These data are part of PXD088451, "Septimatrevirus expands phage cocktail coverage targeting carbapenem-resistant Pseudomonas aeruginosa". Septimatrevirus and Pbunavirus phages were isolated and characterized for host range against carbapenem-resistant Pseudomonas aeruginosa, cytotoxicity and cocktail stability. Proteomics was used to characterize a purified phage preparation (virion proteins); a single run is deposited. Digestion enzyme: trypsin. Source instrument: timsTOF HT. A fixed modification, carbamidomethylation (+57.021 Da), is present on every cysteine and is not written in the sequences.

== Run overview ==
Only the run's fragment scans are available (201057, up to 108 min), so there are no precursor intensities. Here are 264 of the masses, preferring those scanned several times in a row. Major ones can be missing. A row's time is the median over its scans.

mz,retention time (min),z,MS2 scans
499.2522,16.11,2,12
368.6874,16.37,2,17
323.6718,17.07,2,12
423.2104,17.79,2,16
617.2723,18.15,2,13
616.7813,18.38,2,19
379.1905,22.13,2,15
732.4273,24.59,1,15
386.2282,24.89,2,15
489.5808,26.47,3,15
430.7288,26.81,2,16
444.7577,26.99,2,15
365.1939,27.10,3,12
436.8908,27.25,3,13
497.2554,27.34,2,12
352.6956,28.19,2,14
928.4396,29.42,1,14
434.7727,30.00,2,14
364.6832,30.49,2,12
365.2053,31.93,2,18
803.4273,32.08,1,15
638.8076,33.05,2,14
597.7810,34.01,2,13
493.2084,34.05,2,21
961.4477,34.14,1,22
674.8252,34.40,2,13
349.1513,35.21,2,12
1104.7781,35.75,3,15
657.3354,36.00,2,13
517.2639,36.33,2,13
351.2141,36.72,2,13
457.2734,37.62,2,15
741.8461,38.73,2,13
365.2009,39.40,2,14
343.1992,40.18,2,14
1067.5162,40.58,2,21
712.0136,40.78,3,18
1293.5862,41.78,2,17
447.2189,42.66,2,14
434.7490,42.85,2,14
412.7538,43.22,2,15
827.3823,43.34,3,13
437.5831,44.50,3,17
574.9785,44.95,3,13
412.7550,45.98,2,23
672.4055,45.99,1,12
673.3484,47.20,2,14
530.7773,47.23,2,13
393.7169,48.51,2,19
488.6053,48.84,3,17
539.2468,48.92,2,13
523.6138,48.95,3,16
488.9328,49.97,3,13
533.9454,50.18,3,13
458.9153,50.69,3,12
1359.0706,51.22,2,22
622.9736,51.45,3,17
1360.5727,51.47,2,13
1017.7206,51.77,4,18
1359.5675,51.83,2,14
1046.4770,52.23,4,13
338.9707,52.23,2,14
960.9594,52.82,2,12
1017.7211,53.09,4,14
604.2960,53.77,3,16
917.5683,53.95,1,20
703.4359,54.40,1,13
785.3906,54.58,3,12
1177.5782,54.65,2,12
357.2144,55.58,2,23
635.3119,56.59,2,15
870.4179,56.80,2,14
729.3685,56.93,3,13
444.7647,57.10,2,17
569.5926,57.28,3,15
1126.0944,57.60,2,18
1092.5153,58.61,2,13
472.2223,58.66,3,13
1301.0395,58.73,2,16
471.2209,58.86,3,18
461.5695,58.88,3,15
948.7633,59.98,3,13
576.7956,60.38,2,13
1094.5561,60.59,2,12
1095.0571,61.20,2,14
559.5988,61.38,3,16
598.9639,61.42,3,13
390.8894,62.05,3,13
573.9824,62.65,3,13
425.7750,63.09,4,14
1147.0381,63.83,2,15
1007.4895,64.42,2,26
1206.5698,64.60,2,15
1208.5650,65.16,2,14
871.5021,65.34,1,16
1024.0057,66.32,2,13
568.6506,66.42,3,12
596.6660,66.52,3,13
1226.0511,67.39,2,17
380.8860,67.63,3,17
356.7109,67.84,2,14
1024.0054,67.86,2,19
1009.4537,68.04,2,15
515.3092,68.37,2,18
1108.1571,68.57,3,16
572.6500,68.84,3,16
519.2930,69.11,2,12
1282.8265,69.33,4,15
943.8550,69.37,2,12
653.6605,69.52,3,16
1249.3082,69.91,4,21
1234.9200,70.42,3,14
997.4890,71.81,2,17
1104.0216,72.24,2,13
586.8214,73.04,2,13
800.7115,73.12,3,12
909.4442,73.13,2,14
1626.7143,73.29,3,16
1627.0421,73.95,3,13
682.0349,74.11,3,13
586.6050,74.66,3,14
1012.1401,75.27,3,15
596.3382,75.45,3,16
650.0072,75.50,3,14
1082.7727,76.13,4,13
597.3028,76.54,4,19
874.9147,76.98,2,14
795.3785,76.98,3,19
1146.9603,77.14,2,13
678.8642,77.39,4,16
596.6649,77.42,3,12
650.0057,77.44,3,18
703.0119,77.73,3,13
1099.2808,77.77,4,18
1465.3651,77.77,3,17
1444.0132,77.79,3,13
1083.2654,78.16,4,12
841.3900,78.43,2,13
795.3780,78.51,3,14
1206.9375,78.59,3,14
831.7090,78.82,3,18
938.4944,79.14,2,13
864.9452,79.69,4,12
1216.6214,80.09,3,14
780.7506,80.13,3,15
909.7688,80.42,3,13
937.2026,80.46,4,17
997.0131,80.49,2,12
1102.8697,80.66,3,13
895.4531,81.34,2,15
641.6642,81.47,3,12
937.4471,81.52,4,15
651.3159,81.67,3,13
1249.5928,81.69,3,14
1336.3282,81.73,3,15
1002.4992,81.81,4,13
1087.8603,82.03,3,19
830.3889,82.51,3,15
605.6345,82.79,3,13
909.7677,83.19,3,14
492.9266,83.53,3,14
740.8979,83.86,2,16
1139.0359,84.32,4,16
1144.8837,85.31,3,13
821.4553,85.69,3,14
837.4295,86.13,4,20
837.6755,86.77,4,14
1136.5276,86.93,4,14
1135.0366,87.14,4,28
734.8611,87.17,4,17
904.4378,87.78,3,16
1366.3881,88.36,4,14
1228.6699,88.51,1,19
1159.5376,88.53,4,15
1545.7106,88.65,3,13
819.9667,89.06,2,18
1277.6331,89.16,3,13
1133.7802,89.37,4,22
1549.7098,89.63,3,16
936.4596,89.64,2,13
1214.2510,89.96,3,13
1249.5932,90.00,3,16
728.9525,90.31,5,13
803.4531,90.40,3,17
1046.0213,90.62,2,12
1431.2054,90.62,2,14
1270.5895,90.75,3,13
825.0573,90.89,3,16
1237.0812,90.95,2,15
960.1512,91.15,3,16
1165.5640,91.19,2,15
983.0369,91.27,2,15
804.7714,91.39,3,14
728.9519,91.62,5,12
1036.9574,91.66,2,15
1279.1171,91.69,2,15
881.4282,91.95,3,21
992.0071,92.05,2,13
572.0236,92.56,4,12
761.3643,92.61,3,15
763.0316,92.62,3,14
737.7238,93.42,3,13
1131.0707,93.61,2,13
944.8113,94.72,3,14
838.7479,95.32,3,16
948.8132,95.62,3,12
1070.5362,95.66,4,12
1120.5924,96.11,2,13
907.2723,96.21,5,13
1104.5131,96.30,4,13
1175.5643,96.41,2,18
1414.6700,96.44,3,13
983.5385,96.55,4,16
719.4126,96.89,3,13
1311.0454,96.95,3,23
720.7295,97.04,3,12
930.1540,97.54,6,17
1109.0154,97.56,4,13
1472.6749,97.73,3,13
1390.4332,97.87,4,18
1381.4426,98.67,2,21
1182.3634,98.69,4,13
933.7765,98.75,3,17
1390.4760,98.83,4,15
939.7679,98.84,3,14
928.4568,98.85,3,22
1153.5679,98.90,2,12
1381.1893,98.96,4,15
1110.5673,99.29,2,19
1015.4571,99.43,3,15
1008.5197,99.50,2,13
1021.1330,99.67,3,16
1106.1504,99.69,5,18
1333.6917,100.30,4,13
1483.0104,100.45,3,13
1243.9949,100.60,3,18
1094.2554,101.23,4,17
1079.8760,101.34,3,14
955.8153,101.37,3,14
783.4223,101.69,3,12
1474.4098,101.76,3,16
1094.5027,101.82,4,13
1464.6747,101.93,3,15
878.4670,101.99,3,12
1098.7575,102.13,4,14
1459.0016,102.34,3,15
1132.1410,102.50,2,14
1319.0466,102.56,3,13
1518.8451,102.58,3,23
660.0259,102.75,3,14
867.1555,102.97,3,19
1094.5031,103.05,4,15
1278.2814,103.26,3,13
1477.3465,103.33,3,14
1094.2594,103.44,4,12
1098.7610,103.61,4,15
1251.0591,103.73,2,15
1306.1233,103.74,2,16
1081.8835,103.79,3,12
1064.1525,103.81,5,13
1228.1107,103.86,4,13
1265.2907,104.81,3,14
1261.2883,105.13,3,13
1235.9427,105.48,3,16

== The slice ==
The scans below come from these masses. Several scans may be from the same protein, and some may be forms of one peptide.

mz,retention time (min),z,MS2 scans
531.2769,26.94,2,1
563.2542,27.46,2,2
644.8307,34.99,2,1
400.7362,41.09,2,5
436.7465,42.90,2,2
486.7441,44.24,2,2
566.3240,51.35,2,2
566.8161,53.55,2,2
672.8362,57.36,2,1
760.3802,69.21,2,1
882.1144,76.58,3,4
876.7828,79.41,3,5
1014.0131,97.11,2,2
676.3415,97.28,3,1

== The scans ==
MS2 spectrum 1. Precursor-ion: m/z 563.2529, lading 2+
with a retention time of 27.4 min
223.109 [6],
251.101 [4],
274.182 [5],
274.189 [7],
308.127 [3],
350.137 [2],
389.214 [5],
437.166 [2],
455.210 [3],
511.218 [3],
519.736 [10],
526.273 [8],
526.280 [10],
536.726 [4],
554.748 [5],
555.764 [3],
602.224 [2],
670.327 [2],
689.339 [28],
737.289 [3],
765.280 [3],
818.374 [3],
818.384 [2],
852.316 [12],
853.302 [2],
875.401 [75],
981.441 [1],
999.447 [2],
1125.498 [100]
ID: SYGEYHDVR
Estimated confidence: firm
Close rivals: none close
Peak labels:
1125.498: parent
875.401: y7
689.339: y5
852.316: b7
519.736: y8++
526.273: y4
274.189: y2
223.109: a2
389.214: y3
251.101: b2
308.127: b3
737.289: b6
511.218: y8-NH3++
818.374: y6
437.166: b4
350.137: int YGE

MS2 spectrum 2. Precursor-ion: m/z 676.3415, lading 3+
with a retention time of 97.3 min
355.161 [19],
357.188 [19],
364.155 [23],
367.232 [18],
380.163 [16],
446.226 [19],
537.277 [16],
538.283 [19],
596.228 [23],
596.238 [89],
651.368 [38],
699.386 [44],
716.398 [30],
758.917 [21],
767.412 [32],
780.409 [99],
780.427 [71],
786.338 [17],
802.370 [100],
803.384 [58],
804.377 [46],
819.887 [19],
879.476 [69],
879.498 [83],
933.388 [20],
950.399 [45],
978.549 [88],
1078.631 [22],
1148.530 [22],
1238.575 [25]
ID: SEFMTPEQVVVEYVELK
Estimated confidence: good
Close rivals: none close
Peak labels:
780.409: y6
596.238: b5
978.549: y8
879.476: y7
950.399: b8
651.368: y5
716.398: y12++
364.155: b3
1148.530: b10
355.161: int PEQ
380.163: int FMT

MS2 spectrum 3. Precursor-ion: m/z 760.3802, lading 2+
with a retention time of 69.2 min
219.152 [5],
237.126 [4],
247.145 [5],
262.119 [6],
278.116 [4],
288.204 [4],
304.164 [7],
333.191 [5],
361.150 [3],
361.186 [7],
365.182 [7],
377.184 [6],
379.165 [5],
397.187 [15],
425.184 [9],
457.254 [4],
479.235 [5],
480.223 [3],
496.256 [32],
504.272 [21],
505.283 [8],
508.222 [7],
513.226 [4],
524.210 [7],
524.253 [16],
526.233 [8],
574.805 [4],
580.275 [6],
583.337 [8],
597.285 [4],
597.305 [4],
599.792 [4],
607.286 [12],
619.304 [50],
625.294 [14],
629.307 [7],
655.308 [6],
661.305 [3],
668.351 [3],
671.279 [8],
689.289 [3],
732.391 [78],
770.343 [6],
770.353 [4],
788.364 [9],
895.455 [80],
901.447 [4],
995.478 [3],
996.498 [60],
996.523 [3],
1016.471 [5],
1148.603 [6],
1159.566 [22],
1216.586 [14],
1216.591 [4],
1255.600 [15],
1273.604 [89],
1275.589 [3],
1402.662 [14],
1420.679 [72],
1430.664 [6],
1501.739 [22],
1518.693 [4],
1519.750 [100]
ID: VFGGYTYLDSEIR
Estimated confidence: firm
Close rivals: none close
Peak labels:
1519.750: parent
1273.604: y11
895.455: y7
732.391: y6
1420.679: y12
996.498: y8
619.304: y5
496.256: a5
1159.566: y9
504.272: y4
524.253: b5
1255.600: y11-H2O
1402.662: y12-H2O
1216.586: y10
625.294: b6
607.286: b6-H2O
788.364: b7
425.184: int FGGY
304.164: b3
361.186: b4
262.119: int FGG
1016.471: b9
333.191: a4
219.152: a2
247.145: b2
288.204: y2
597.305: a6
599.792: y10-H2O++
278.116: int GGY
770.353: b7-H2O
901.447: b8

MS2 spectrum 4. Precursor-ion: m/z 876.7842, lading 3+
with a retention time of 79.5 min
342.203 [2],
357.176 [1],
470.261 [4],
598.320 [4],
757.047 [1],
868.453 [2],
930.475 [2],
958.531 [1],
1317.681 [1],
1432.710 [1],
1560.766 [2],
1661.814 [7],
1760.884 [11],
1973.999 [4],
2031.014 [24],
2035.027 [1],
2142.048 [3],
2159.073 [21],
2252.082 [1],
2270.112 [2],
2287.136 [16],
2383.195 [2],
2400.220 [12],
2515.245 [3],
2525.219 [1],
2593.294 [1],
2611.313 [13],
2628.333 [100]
ID: IDIQQGNVVTQDMIDQLRPGMTR
Estimated confidence: firm
Close rivals: none close
Peak labels:
2628.333: parent
2031.014: y18
2159.073: y19
2287.136: y20
2400.220: y21
1760.884: y15
1661.814: y14
1973.999: y17
598.320: b5
470.261: b4
2515.245: y22
2142.048: y19-NH3
2270.112: y20-NH3
2383.195: y21-NH3
868.453: b8
930.475: y16++
342.203: b3
1560.766: y13
1432.710: y12
1317.681: y11
357.176: int DIQ
958.531: y8

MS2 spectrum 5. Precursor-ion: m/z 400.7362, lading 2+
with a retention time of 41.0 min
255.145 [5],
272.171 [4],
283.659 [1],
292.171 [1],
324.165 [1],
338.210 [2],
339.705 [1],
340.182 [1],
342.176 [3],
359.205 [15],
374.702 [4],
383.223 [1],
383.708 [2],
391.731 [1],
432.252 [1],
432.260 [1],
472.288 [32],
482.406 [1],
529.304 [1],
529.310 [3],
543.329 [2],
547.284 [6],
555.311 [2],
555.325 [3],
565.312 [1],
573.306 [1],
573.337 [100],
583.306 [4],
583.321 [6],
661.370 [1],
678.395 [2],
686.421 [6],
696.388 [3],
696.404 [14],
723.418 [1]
ID: NLTLSPR
Estimated confidence: firm
Close rivals: none close
Peak labels:
573.337: y5
472.288: y4
359.205: y3
686.421: y6
255.145: y2-NH3
272.171: y2
342.176: y3-NH3
555.325: y5-H2O
391.731: parent-H2O++
529.304: b5

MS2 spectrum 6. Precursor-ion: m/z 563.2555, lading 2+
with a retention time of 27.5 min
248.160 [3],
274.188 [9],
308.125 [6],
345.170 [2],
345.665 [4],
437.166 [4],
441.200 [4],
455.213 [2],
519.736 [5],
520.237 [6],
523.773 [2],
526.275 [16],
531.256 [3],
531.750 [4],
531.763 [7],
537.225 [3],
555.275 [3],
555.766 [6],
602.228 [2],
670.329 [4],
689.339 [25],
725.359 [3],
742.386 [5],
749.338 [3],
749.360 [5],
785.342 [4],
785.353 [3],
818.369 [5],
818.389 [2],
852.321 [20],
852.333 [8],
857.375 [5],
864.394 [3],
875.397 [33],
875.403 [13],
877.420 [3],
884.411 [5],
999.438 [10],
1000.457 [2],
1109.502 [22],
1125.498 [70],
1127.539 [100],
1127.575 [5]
Same precursor as scan 1 and at about the same time. Shared peaks include scan 1's b4, b7, y2, y4, y5, y6, y7 and y8++.
ID: SYGEYHDVR
Estimated confidence: firm
Close rivals: none close
Peak labels:
1125.498: parent
689.339: y5
852.321: b7
526.275: y4
875.403: y7
274.188: y2
520.237: y8++ isotope
308.125: b3
519.736: y8++
437.166: b4
818.389: y6
345.170: y5++

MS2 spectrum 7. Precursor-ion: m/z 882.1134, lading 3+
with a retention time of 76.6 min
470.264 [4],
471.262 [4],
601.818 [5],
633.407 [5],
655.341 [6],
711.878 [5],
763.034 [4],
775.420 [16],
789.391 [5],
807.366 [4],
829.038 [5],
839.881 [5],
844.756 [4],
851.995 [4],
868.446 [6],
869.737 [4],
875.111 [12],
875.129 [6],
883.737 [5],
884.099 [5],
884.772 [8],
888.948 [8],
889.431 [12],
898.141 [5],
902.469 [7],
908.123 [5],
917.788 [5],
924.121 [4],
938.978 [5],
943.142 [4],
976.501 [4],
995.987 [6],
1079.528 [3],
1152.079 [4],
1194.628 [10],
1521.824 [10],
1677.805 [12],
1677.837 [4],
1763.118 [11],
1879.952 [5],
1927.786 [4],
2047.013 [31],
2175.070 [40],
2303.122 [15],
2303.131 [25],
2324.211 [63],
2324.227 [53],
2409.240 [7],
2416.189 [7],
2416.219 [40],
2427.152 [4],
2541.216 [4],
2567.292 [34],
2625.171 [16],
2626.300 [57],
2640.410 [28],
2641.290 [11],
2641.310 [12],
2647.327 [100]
Relative to scan 4, the neutral mass is about 15.99 Da heavier. The peaks in common include that scan's b4 and b8. Moved by the same mass: that scan's y14 to 1677.805, y18 to 2047.013, y19 to 2175.070, y20 to 2303.122, y21 to 2416.219.
ID: IDIQQGNVVTQDMIDQLRPGM(+15.99)TR
Estimated confidence: fair
Close rivals: IDIQQGNVVTQDM(+15.99)IDQLRPGMTR [speculative]
Same sequence; the site is what is uncertain.
Peak labels for the first candidate:
2175.070: y19
2416.219: y21
2047.013: y18
2303.122: y20
1677.805: y14
888.948: y15++
868.446: b8
655.341: b6
601.818: y10++
1152.079: y20++
470.264: b4
1079.528: y19-NH3++

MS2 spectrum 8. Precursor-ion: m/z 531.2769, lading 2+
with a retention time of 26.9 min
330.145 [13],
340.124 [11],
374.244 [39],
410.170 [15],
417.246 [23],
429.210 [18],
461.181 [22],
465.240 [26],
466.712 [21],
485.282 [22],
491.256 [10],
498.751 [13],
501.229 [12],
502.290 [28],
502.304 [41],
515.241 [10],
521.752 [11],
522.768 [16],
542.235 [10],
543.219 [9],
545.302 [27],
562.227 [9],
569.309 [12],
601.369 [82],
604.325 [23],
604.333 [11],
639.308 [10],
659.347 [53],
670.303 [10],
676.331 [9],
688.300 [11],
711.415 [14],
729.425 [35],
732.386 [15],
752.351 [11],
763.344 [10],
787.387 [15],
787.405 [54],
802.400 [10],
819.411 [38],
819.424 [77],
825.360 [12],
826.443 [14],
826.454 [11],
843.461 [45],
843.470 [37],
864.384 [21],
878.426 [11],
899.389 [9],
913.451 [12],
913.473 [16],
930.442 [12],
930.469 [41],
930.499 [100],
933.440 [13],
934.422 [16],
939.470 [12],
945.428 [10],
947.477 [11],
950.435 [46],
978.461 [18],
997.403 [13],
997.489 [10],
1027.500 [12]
ID: MSNQVQVQK
Estimated confidence: firm
Close rivals: none close
Peak labels:
930.499: y8
601.369: y5
502.304: y4
374.244: y3
843.470: y7
729.425: y6
461.181: b4
429.210: int SNQV
913.473: y8-NH3
522.768: parent-NH3++
787.387: b7
826.443: y7-NH3
688.300: b6
670.303: b6-H2O
542.235: b5-H2O
543.219: b5-NH3

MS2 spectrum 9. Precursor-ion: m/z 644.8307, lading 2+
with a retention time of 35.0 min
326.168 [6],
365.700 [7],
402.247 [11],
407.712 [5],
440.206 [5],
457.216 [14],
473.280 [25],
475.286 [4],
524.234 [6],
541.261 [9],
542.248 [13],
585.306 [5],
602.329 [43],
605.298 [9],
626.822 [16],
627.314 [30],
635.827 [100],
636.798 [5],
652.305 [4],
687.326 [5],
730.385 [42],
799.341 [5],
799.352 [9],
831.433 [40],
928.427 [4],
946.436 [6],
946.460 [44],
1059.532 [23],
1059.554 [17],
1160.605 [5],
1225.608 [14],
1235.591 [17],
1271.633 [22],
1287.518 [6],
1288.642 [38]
ID: QTLDTQEAQVR
Estimated confidence: firm
Close rivals: none close
Peak labels:
635.827: parent-H2O++
946.460: y8
602.329: y5
730.385: y6
831.433: y7
473.280: y4
1059.532: y9
542.248: b5-NH3
402.247: y3
799.352: b7-NH3
541.261: b5-H2O
365.700: y6++
326.168: b3-NH3
407.712: y7-NH3++
687.326: b6
440.206: b4-H2O
1160.605: y10
585.306: y5-NH3

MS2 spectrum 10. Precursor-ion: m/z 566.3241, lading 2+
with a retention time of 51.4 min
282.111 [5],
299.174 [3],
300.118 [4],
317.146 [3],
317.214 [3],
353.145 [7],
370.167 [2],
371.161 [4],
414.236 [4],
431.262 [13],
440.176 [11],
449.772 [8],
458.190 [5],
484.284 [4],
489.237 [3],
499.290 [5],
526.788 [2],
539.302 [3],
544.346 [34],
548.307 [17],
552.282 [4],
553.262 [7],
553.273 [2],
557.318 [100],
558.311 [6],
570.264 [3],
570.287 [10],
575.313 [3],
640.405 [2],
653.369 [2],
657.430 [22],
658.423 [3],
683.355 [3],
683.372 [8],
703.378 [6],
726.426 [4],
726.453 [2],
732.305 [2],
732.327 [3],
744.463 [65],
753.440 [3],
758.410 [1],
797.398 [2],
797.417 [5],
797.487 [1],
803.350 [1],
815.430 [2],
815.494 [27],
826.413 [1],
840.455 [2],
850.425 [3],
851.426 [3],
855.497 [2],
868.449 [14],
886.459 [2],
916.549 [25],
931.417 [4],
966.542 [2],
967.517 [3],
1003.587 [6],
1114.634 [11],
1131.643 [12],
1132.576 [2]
ID: QSTASIINAVK
Estimated confidence: firm
Close rivals: none close
Source protein: Holin (A0A6M4B9V0, Pseudomonas phage Epa15)
Peak labels:
557.318: parent-H2O++
744.463: y7
544.346: y5
815.494: y8
916.549: y9
657.430: y6
868.449: b9-H2O
431.262: y4
1131.643: parent
570.287: b6-H2O
449.772: y9-H2O++
683.372: b7-H2O
1003.587: y10
458.190: b5-NH3
797.417: b8-H2O
371.161: b4-NH3
414.236: y4-NH3
300.118: b3-NH3
317.214: y3
317.146: b3
967.517: b10-H2O
299.174: int INA
886.459: b9
370.167: b4-H2O
815.430: b8
640.405: y6-NH3
726.453: y7-H2O
797.487: y8-H2O

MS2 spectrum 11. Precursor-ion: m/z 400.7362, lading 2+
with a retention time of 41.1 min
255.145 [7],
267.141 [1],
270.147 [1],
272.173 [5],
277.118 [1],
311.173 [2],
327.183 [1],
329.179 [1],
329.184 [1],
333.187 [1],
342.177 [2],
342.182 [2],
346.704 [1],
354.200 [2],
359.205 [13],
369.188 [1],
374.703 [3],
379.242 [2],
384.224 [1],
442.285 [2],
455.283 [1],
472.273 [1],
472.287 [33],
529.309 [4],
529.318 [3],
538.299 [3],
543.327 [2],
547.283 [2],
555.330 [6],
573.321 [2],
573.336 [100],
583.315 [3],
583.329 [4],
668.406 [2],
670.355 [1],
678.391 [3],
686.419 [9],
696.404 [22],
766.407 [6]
The same precursor as scan 5 and at about the same time. The peaks in common include that scan's y2, y3, y4, y5 and y6.
ID: NLTLSPR
Estimated confidence: firm
Close rivals: none close
Peak labels:
573.336: y5
472.287: y4
359.205: y3
686.419: y6
255.145: y2-NH3
555.330: y5-H2O
272.173: y2
342.177: y3-NH3
311.173: b3-H2O
668.406: y6-H2O
329.184: b3

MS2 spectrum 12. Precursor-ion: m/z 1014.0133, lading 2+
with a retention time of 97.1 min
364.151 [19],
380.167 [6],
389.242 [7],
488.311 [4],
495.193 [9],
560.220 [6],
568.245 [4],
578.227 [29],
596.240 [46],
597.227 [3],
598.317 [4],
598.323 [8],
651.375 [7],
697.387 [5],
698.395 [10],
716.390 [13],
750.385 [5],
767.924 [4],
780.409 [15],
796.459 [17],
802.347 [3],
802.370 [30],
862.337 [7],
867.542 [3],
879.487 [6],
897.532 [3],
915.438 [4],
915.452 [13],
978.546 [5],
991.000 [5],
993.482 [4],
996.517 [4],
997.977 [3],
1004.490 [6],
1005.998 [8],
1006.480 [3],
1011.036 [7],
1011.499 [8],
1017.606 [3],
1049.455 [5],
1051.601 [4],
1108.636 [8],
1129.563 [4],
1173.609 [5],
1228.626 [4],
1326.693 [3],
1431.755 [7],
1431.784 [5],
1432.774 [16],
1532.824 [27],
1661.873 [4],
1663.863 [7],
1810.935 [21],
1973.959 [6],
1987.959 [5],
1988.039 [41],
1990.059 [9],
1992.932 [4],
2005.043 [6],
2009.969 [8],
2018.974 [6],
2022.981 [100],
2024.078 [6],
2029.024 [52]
Same neutral mass as scan 2, at another charge and at about the same time. The peaks in common include that scan's b3, b5, y5, y6, y7, y8 and y12++.
ID: SEFMTPEQVVVEYVELK
Estimated confidence: firm
Close rivals: none close
Peak labels:
596.240: b5
578.227: b5-H2O
1532.824: y13
1810.935: y15
364.151: b3
780.409: y6
716.390: y12++
495.193: b4
651.375: y5
1663.863: y14
389.242: y3
879.487: y7
380.167: int FMT
1049.455: b9
1431.784: y12
978.546: y8
488.311: y4
568.245: a5

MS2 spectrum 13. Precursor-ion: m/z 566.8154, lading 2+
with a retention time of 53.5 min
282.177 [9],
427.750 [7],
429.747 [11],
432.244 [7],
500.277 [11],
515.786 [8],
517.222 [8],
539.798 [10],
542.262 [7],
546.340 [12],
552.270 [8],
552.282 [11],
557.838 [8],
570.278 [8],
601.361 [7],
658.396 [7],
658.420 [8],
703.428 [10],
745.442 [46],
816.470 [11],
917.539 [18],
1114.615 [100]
Against scan 10, the neutral mass is about 0.98 Da heavier. Shifted by that mass: that scan's y4 to 432.244, y6 to 658.420, y7 to 745.442, y8 to 816.470, y9 to 917.539.
ID: QSTASIIN(+0.98)AVK
Estimated confidence: good
Close rivals: none close
Source protein: Holin (A0A6M4B9V0, Pseudomonas phage Epa15)
Peak labels:
745.442: y7
917.539: y9
816.470: y8
570.278: b6-H2O
658.420: y6
432.244: y4

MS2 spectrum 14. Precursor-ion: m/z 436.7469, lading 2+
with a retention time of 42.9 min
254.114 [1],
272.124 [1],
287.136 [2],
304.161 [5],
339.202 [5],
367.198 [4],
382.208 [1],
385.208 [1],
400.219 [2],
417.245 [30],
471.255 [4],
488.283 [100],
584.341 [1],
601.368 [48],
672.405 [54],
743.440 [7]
ID: EAALALER
Estimated confidence: firm
Close rivals: none close
Peak labels:
488.283: y4
672.405: y6
601.368: y5
417.245: y3
743.440: y7
304.161: y2
367.198: b4-H2O
471.255: y4-NH3
400.219: y3-NH3
287.136: y2-NH3
584.341: y5-NH3
272.124: b3
254.114: b3-H2O
385.208: b4

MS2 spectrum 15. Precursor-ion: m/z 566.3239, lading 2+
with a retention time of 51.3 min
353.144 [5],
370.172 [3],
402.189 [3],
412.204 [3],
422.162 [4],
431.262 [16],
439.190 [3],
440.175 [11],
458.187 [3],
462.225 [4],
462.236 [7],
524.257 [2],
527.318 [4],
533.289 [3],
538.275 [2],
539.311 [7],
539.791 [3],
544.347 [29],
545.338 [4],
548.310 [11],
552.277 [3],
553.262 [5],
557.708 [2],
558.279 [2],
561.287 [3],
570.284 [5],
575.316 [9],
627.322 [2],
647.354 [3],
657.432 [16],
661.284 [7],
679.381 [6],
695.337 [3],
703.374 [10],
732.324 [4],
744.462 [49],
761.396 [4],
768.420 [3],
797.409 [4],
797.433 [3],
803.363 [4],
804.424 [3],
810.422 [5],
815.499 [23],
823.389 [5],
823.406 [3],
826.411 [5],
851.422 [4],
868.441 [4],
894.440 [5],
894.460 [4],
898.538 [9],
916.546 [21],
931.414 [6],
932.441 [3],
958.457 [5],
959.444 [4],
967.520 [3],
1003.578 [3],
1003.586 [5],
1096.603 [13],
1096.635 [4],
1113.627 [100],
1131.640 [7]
Same precursor as scan 10 and at about the same time. Shared peaks include scan 10's y4, y5, y6, y7, y8, y9 and y10.
ID: QSTASIINAVK
Estimated confidence: firm
Close rivals: none close
Source protein: Holin (A0A6M4B9V0, Pseudomonas phage Epa15)
Peak labels:
744.462: y7
544.347: y5
815.499: y8
916.546: y9
657.432: y6
431.262: y4
898.538: y9-H2O
1131.640: parent
570.284: b6-H2O
797.409: b8-H2O
527.318: y5-NH3
1003.578: y10
370.172: b4-H2O
967.520: b10-H2O
458.187: b5-NH3

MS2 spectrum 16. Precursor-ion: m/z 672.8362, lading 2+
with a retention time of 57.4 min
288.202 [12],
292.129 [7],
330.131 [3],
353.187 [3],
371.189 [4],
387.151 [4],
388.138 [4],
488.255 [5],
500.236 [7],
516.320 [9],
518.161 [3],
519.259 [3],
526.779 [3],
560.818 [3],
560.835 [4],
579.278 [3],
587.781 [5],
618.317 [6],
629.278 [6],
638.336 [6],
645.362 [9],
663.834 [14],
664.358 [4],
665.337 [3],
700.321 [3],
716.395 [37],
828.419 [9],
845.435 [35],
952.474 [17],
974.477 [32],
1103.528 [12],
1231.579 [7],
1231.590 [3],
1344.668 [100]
ID: LGAEEEAEEVLR
Estimated confidence: firm
Close rivals: none close
Peak labels:
1344.668: parent
716.395: y6
845.435: y7
974.477: y8
663.834: parent-H2O++
288.202: y2
1103.528: y9
645.362: y5
516.320: y4
828.419: y7-NH3
500.236: b5
1231.579: y11
629.278: b6
587.781: y10++
371.189: b4
387.151: int GAEE
388.138: int EEE
330.131: int AEE
700.321: b7
579.278: y10-NH3++
353.187: b4-H2O

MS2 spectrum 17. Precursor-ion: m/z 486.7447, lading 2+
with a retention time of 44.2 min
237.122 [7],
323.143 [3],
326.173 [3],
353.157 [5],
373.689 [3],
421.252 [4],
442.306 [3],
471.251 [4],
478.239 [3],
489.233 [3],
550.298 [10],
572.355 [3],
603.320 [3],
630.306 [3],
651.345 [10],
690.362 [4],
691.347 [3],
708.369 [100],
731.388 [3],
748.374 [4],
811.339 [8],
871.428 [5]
ID: TYGTEFVR
Estimated confidence: firm
Close rivals: none close
Peak labels:
708.369: y6
651.345: y5
550.298: y4
237.122: a2
871.428: y7
421.252: y3
690.362: y6-H2O
691.347: y6-NH3
326.173: y5++

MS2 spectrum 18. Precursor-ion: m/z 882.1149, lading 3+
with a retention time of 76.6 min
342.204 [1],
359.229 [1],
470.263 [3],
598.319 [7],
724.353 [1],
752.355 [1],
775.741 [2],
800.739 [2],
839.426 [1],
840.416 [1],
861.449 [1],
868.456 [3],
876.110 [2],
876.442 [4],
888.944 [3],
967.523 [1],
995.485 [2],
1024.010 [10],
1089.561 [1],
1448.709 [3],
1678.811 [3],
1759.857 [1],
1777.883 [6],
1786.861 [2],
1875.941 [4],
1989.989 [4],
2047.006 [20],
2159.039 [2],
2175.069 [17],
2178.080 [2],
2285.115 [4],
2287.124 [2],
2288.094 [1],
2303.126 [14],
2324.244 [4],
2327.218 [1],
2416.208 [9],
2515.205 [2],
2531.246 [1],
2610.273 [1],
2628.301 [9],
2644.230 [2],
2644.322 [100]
Against scan 4, this peptide measures about 15.99 Da heavier. Recurring here: scan 4's b3, b4, b5 and b8. Shifted by that mass: that scan's y12 to 1448.709, y17 to 1989.989, y18 to 2047.006, y19 to 2175.069, y20 to 2303.126.
ID: IDIQQGNVVTQDMIDQLRPGM(+15.99)TR
Estimated confidence: fair
Close rivals: IDIQQGNVVTQDM(+15.99)IDQLRPGMTR [speculative]
Same sequence; the site is what is uncertain.
Peak labels for the first candidate:
2644.322: parent
2047.006: y18
2175.069: y19
2303.126: y20
1024.010: y18++
2416.208: y21
598.319: b5
876.442: parent-NH3+++
1875.941: y16
2285.115: y20-H2O
1989.989: y17
470.263: b4
1448.709: y12
868.456: b8
888.944: y15++
876.110: parent-H2O+++
995.485: y17++
967.523: b9
1089.561: y9
1759.857: y15-NH3
752.355: b7-NH3
2531.246: y22
342.204: b3

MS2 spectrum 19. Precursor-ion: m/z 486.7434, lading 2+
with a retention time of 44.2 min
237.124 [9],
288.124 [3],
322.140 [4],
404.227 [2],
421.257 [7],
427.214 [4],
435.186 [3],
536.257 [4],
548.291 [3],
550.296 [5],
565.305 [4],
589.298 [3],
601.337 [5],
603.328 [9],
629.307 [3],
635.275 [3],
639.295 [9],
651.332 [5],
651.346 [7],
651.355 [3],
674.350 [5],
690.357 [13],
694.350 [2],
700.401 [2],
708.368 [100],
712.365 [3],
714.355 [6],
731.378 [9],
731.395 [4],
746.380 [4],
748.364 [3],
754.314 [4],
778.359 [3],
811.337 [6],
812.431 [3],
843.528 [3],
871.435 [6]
The same precursor as scan 17 and at about the same time. Recurring here: scan 17's y3, y4, y5, y6 and y7.
ID: TYGTEFVR
Estimated confidence: firm
Close rivals: none close
Peak labels:
708.368: y6
690.357: y6-H2O
237.124: a2
651.346: y5
421.257: y3
871.435: y7
550.296: y4
322.140: b3
427.214: y7-H2O++
435.186: int GTEF
404.227: y3-NH3

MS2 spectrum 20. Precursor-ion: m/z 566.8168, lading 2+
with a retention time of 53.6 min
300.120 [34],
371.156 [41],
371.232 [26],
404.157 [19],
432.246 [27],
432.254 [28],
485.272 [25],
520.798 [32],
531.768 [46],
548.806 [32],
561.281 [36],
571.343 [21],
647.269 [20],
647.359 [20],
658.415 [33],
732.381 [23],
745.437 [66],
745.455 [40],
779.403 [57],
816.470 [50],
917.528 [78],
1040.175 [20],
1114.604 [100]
Same precursor as scan 13 and at about the same time. Shared peaks include scan 13's y4, y6, y7, y8 and y9.
ID: QSTASIIN(+0.98)AVK
Estimated confidence: good
Close rivals: none close
Source protein: Holin (A0A6M4B9V0, Pseudomonas phage Epa15)
Peak labels:
917.528: y9
745.437: y7
816.470: y8
371.156: b4-NH3
300.120: b3-NH3
658.415: y6
432.246: y4

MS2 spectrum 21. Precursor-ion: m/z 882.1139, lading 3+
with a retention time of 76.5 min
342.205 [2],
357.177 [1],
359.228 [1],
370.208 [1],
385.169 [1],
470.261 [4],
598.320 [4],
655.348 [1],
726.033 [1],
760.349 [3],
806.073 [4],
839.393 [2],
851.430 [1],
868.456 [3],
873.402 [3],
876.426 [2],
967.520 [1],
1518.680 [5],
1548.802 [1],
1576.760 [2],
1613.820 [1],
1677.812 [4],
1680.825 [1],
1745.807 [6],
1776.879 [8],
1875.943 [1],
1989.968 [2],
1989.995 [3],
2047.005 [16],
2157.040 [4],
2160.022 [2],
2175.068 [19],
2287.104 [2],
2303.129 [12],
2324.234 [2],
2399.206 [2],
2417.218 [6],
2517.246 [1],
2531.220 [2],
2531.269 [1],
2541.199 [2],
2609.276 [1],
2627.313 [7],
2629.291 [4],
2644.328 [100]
Relative to scan 4, the neutral mass is about 15.99 Da heavier. Recurring here: that scan's b3, b4, b5 and b8. Shifted by that mass: that scan's y13 to 1576.760, y14 to 1677.812, y15 to 1776.879, y17 to 1989.995, y18 to 2047.005.
ID: IDIQQGNVVTQDM(+15.99)IDQLRPGMTR
Estimated confidence: tentative
Close rivals: IDIQQGNVVTQDMIDQLRPGM(+15.99)TR [speculative]
Same sequence; the site is what is uncertain.
Peak labels for the first candidate:
2644.328: parent
2175.068: y19
2047.005: y18
2303.129: y20
1776.879: y15
598.320: b5
1677.812: y14
2157.040: y19-H2O
806.073: y21+++
470.261: b4
868.456: b8
1989.995: y17
2531.220: y22
342.205: b3
1576.760: y13
2399.206: y21-NH3
876.426: parent-NH3+++
851.430: b8-NH3
370.208: int IQQ
655.348: b6
1875.943: y16
967.520: b9
357.177: int DIQ
1613.820: y14-CH4SO

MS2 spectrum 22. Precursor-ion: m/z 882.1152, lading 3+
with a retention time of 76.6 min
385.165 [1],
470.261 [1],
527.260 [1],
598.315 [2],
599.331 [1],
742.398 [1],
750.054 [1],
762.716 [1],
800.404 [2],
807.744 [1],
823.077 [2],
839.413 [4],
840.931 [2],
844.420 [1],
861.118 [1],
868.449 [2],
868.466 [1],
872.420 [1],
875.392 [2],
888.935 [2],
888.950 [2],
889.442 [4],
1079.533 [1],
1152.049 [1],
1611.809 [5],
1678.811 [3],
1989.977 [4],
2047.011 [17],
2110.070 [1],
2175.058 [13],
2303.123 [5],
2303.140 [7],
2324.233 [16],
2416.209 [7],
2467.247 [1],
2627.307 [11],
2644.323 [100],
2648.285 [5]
Against scan 4, the neutral mass is about 15.99 Da heavier. The peaks in common include that scan's b4, b5 and b8. Moved by the same mass: that scan's y17 to 1989.977, y18 to 2047.011, y19 to 2175.058, y20 to 2303.123, y21 to 2416.209.
ID: IDIQQGNVVTQDM(+15.99)IDQLRPGMTR
Estimated confidence: tentative
Close rivals: IDIQQGNVVTQDMIDQLRPGM(+15.99)TR [tentative]
Same sequence; the site is what is uncertain.
Peak labels for the first candidate:
2644.323: parent
2047.011: y18
2175.058: y19
2416.209: y21
2303.123: y20
839.413: y14++
889.442: y15++ isotope
1989.977: y17
598.315: b5
888.935: y15++
868.449: b8
1079.533: y19-NH3++
470.261: b4
1152.049: y20++

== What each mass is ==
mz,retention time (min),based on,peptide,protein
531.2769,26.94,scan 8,MSNQVQVQK,-
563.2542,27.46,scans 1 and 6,SYGEYHDVR,-
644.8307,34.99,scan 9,QTLDTQEAQVR,-
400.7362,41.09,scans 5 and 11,NLTLSPR,-
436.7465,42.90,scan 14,EAALALER,-
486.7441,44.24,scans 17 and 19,TYGTEFVR,-
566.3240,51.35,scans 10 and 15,QSTASIINAVK,Holin (A0A6M4B9V0)
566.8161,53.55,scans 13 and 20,QSTASIIN(+0.98)AVK,Holin (A0A6M4B9V0)
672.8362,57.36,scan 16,LGAEEEAEEVLR,-
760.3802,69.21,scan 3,VFGGYTYLDSEIR,-
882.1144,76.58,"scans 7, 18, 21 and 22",IDIQQGNVVTQDMIDQLRPGM(+15.99)TR (site uncertain),-
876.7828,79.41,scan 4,IDIQQGNVVTQDMIDQLRPGMTR,-
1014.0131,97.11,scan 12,SEFMTPEQVVVEYVELK,-
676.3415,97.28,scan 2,SEFMTPEQVVVEYVELK,-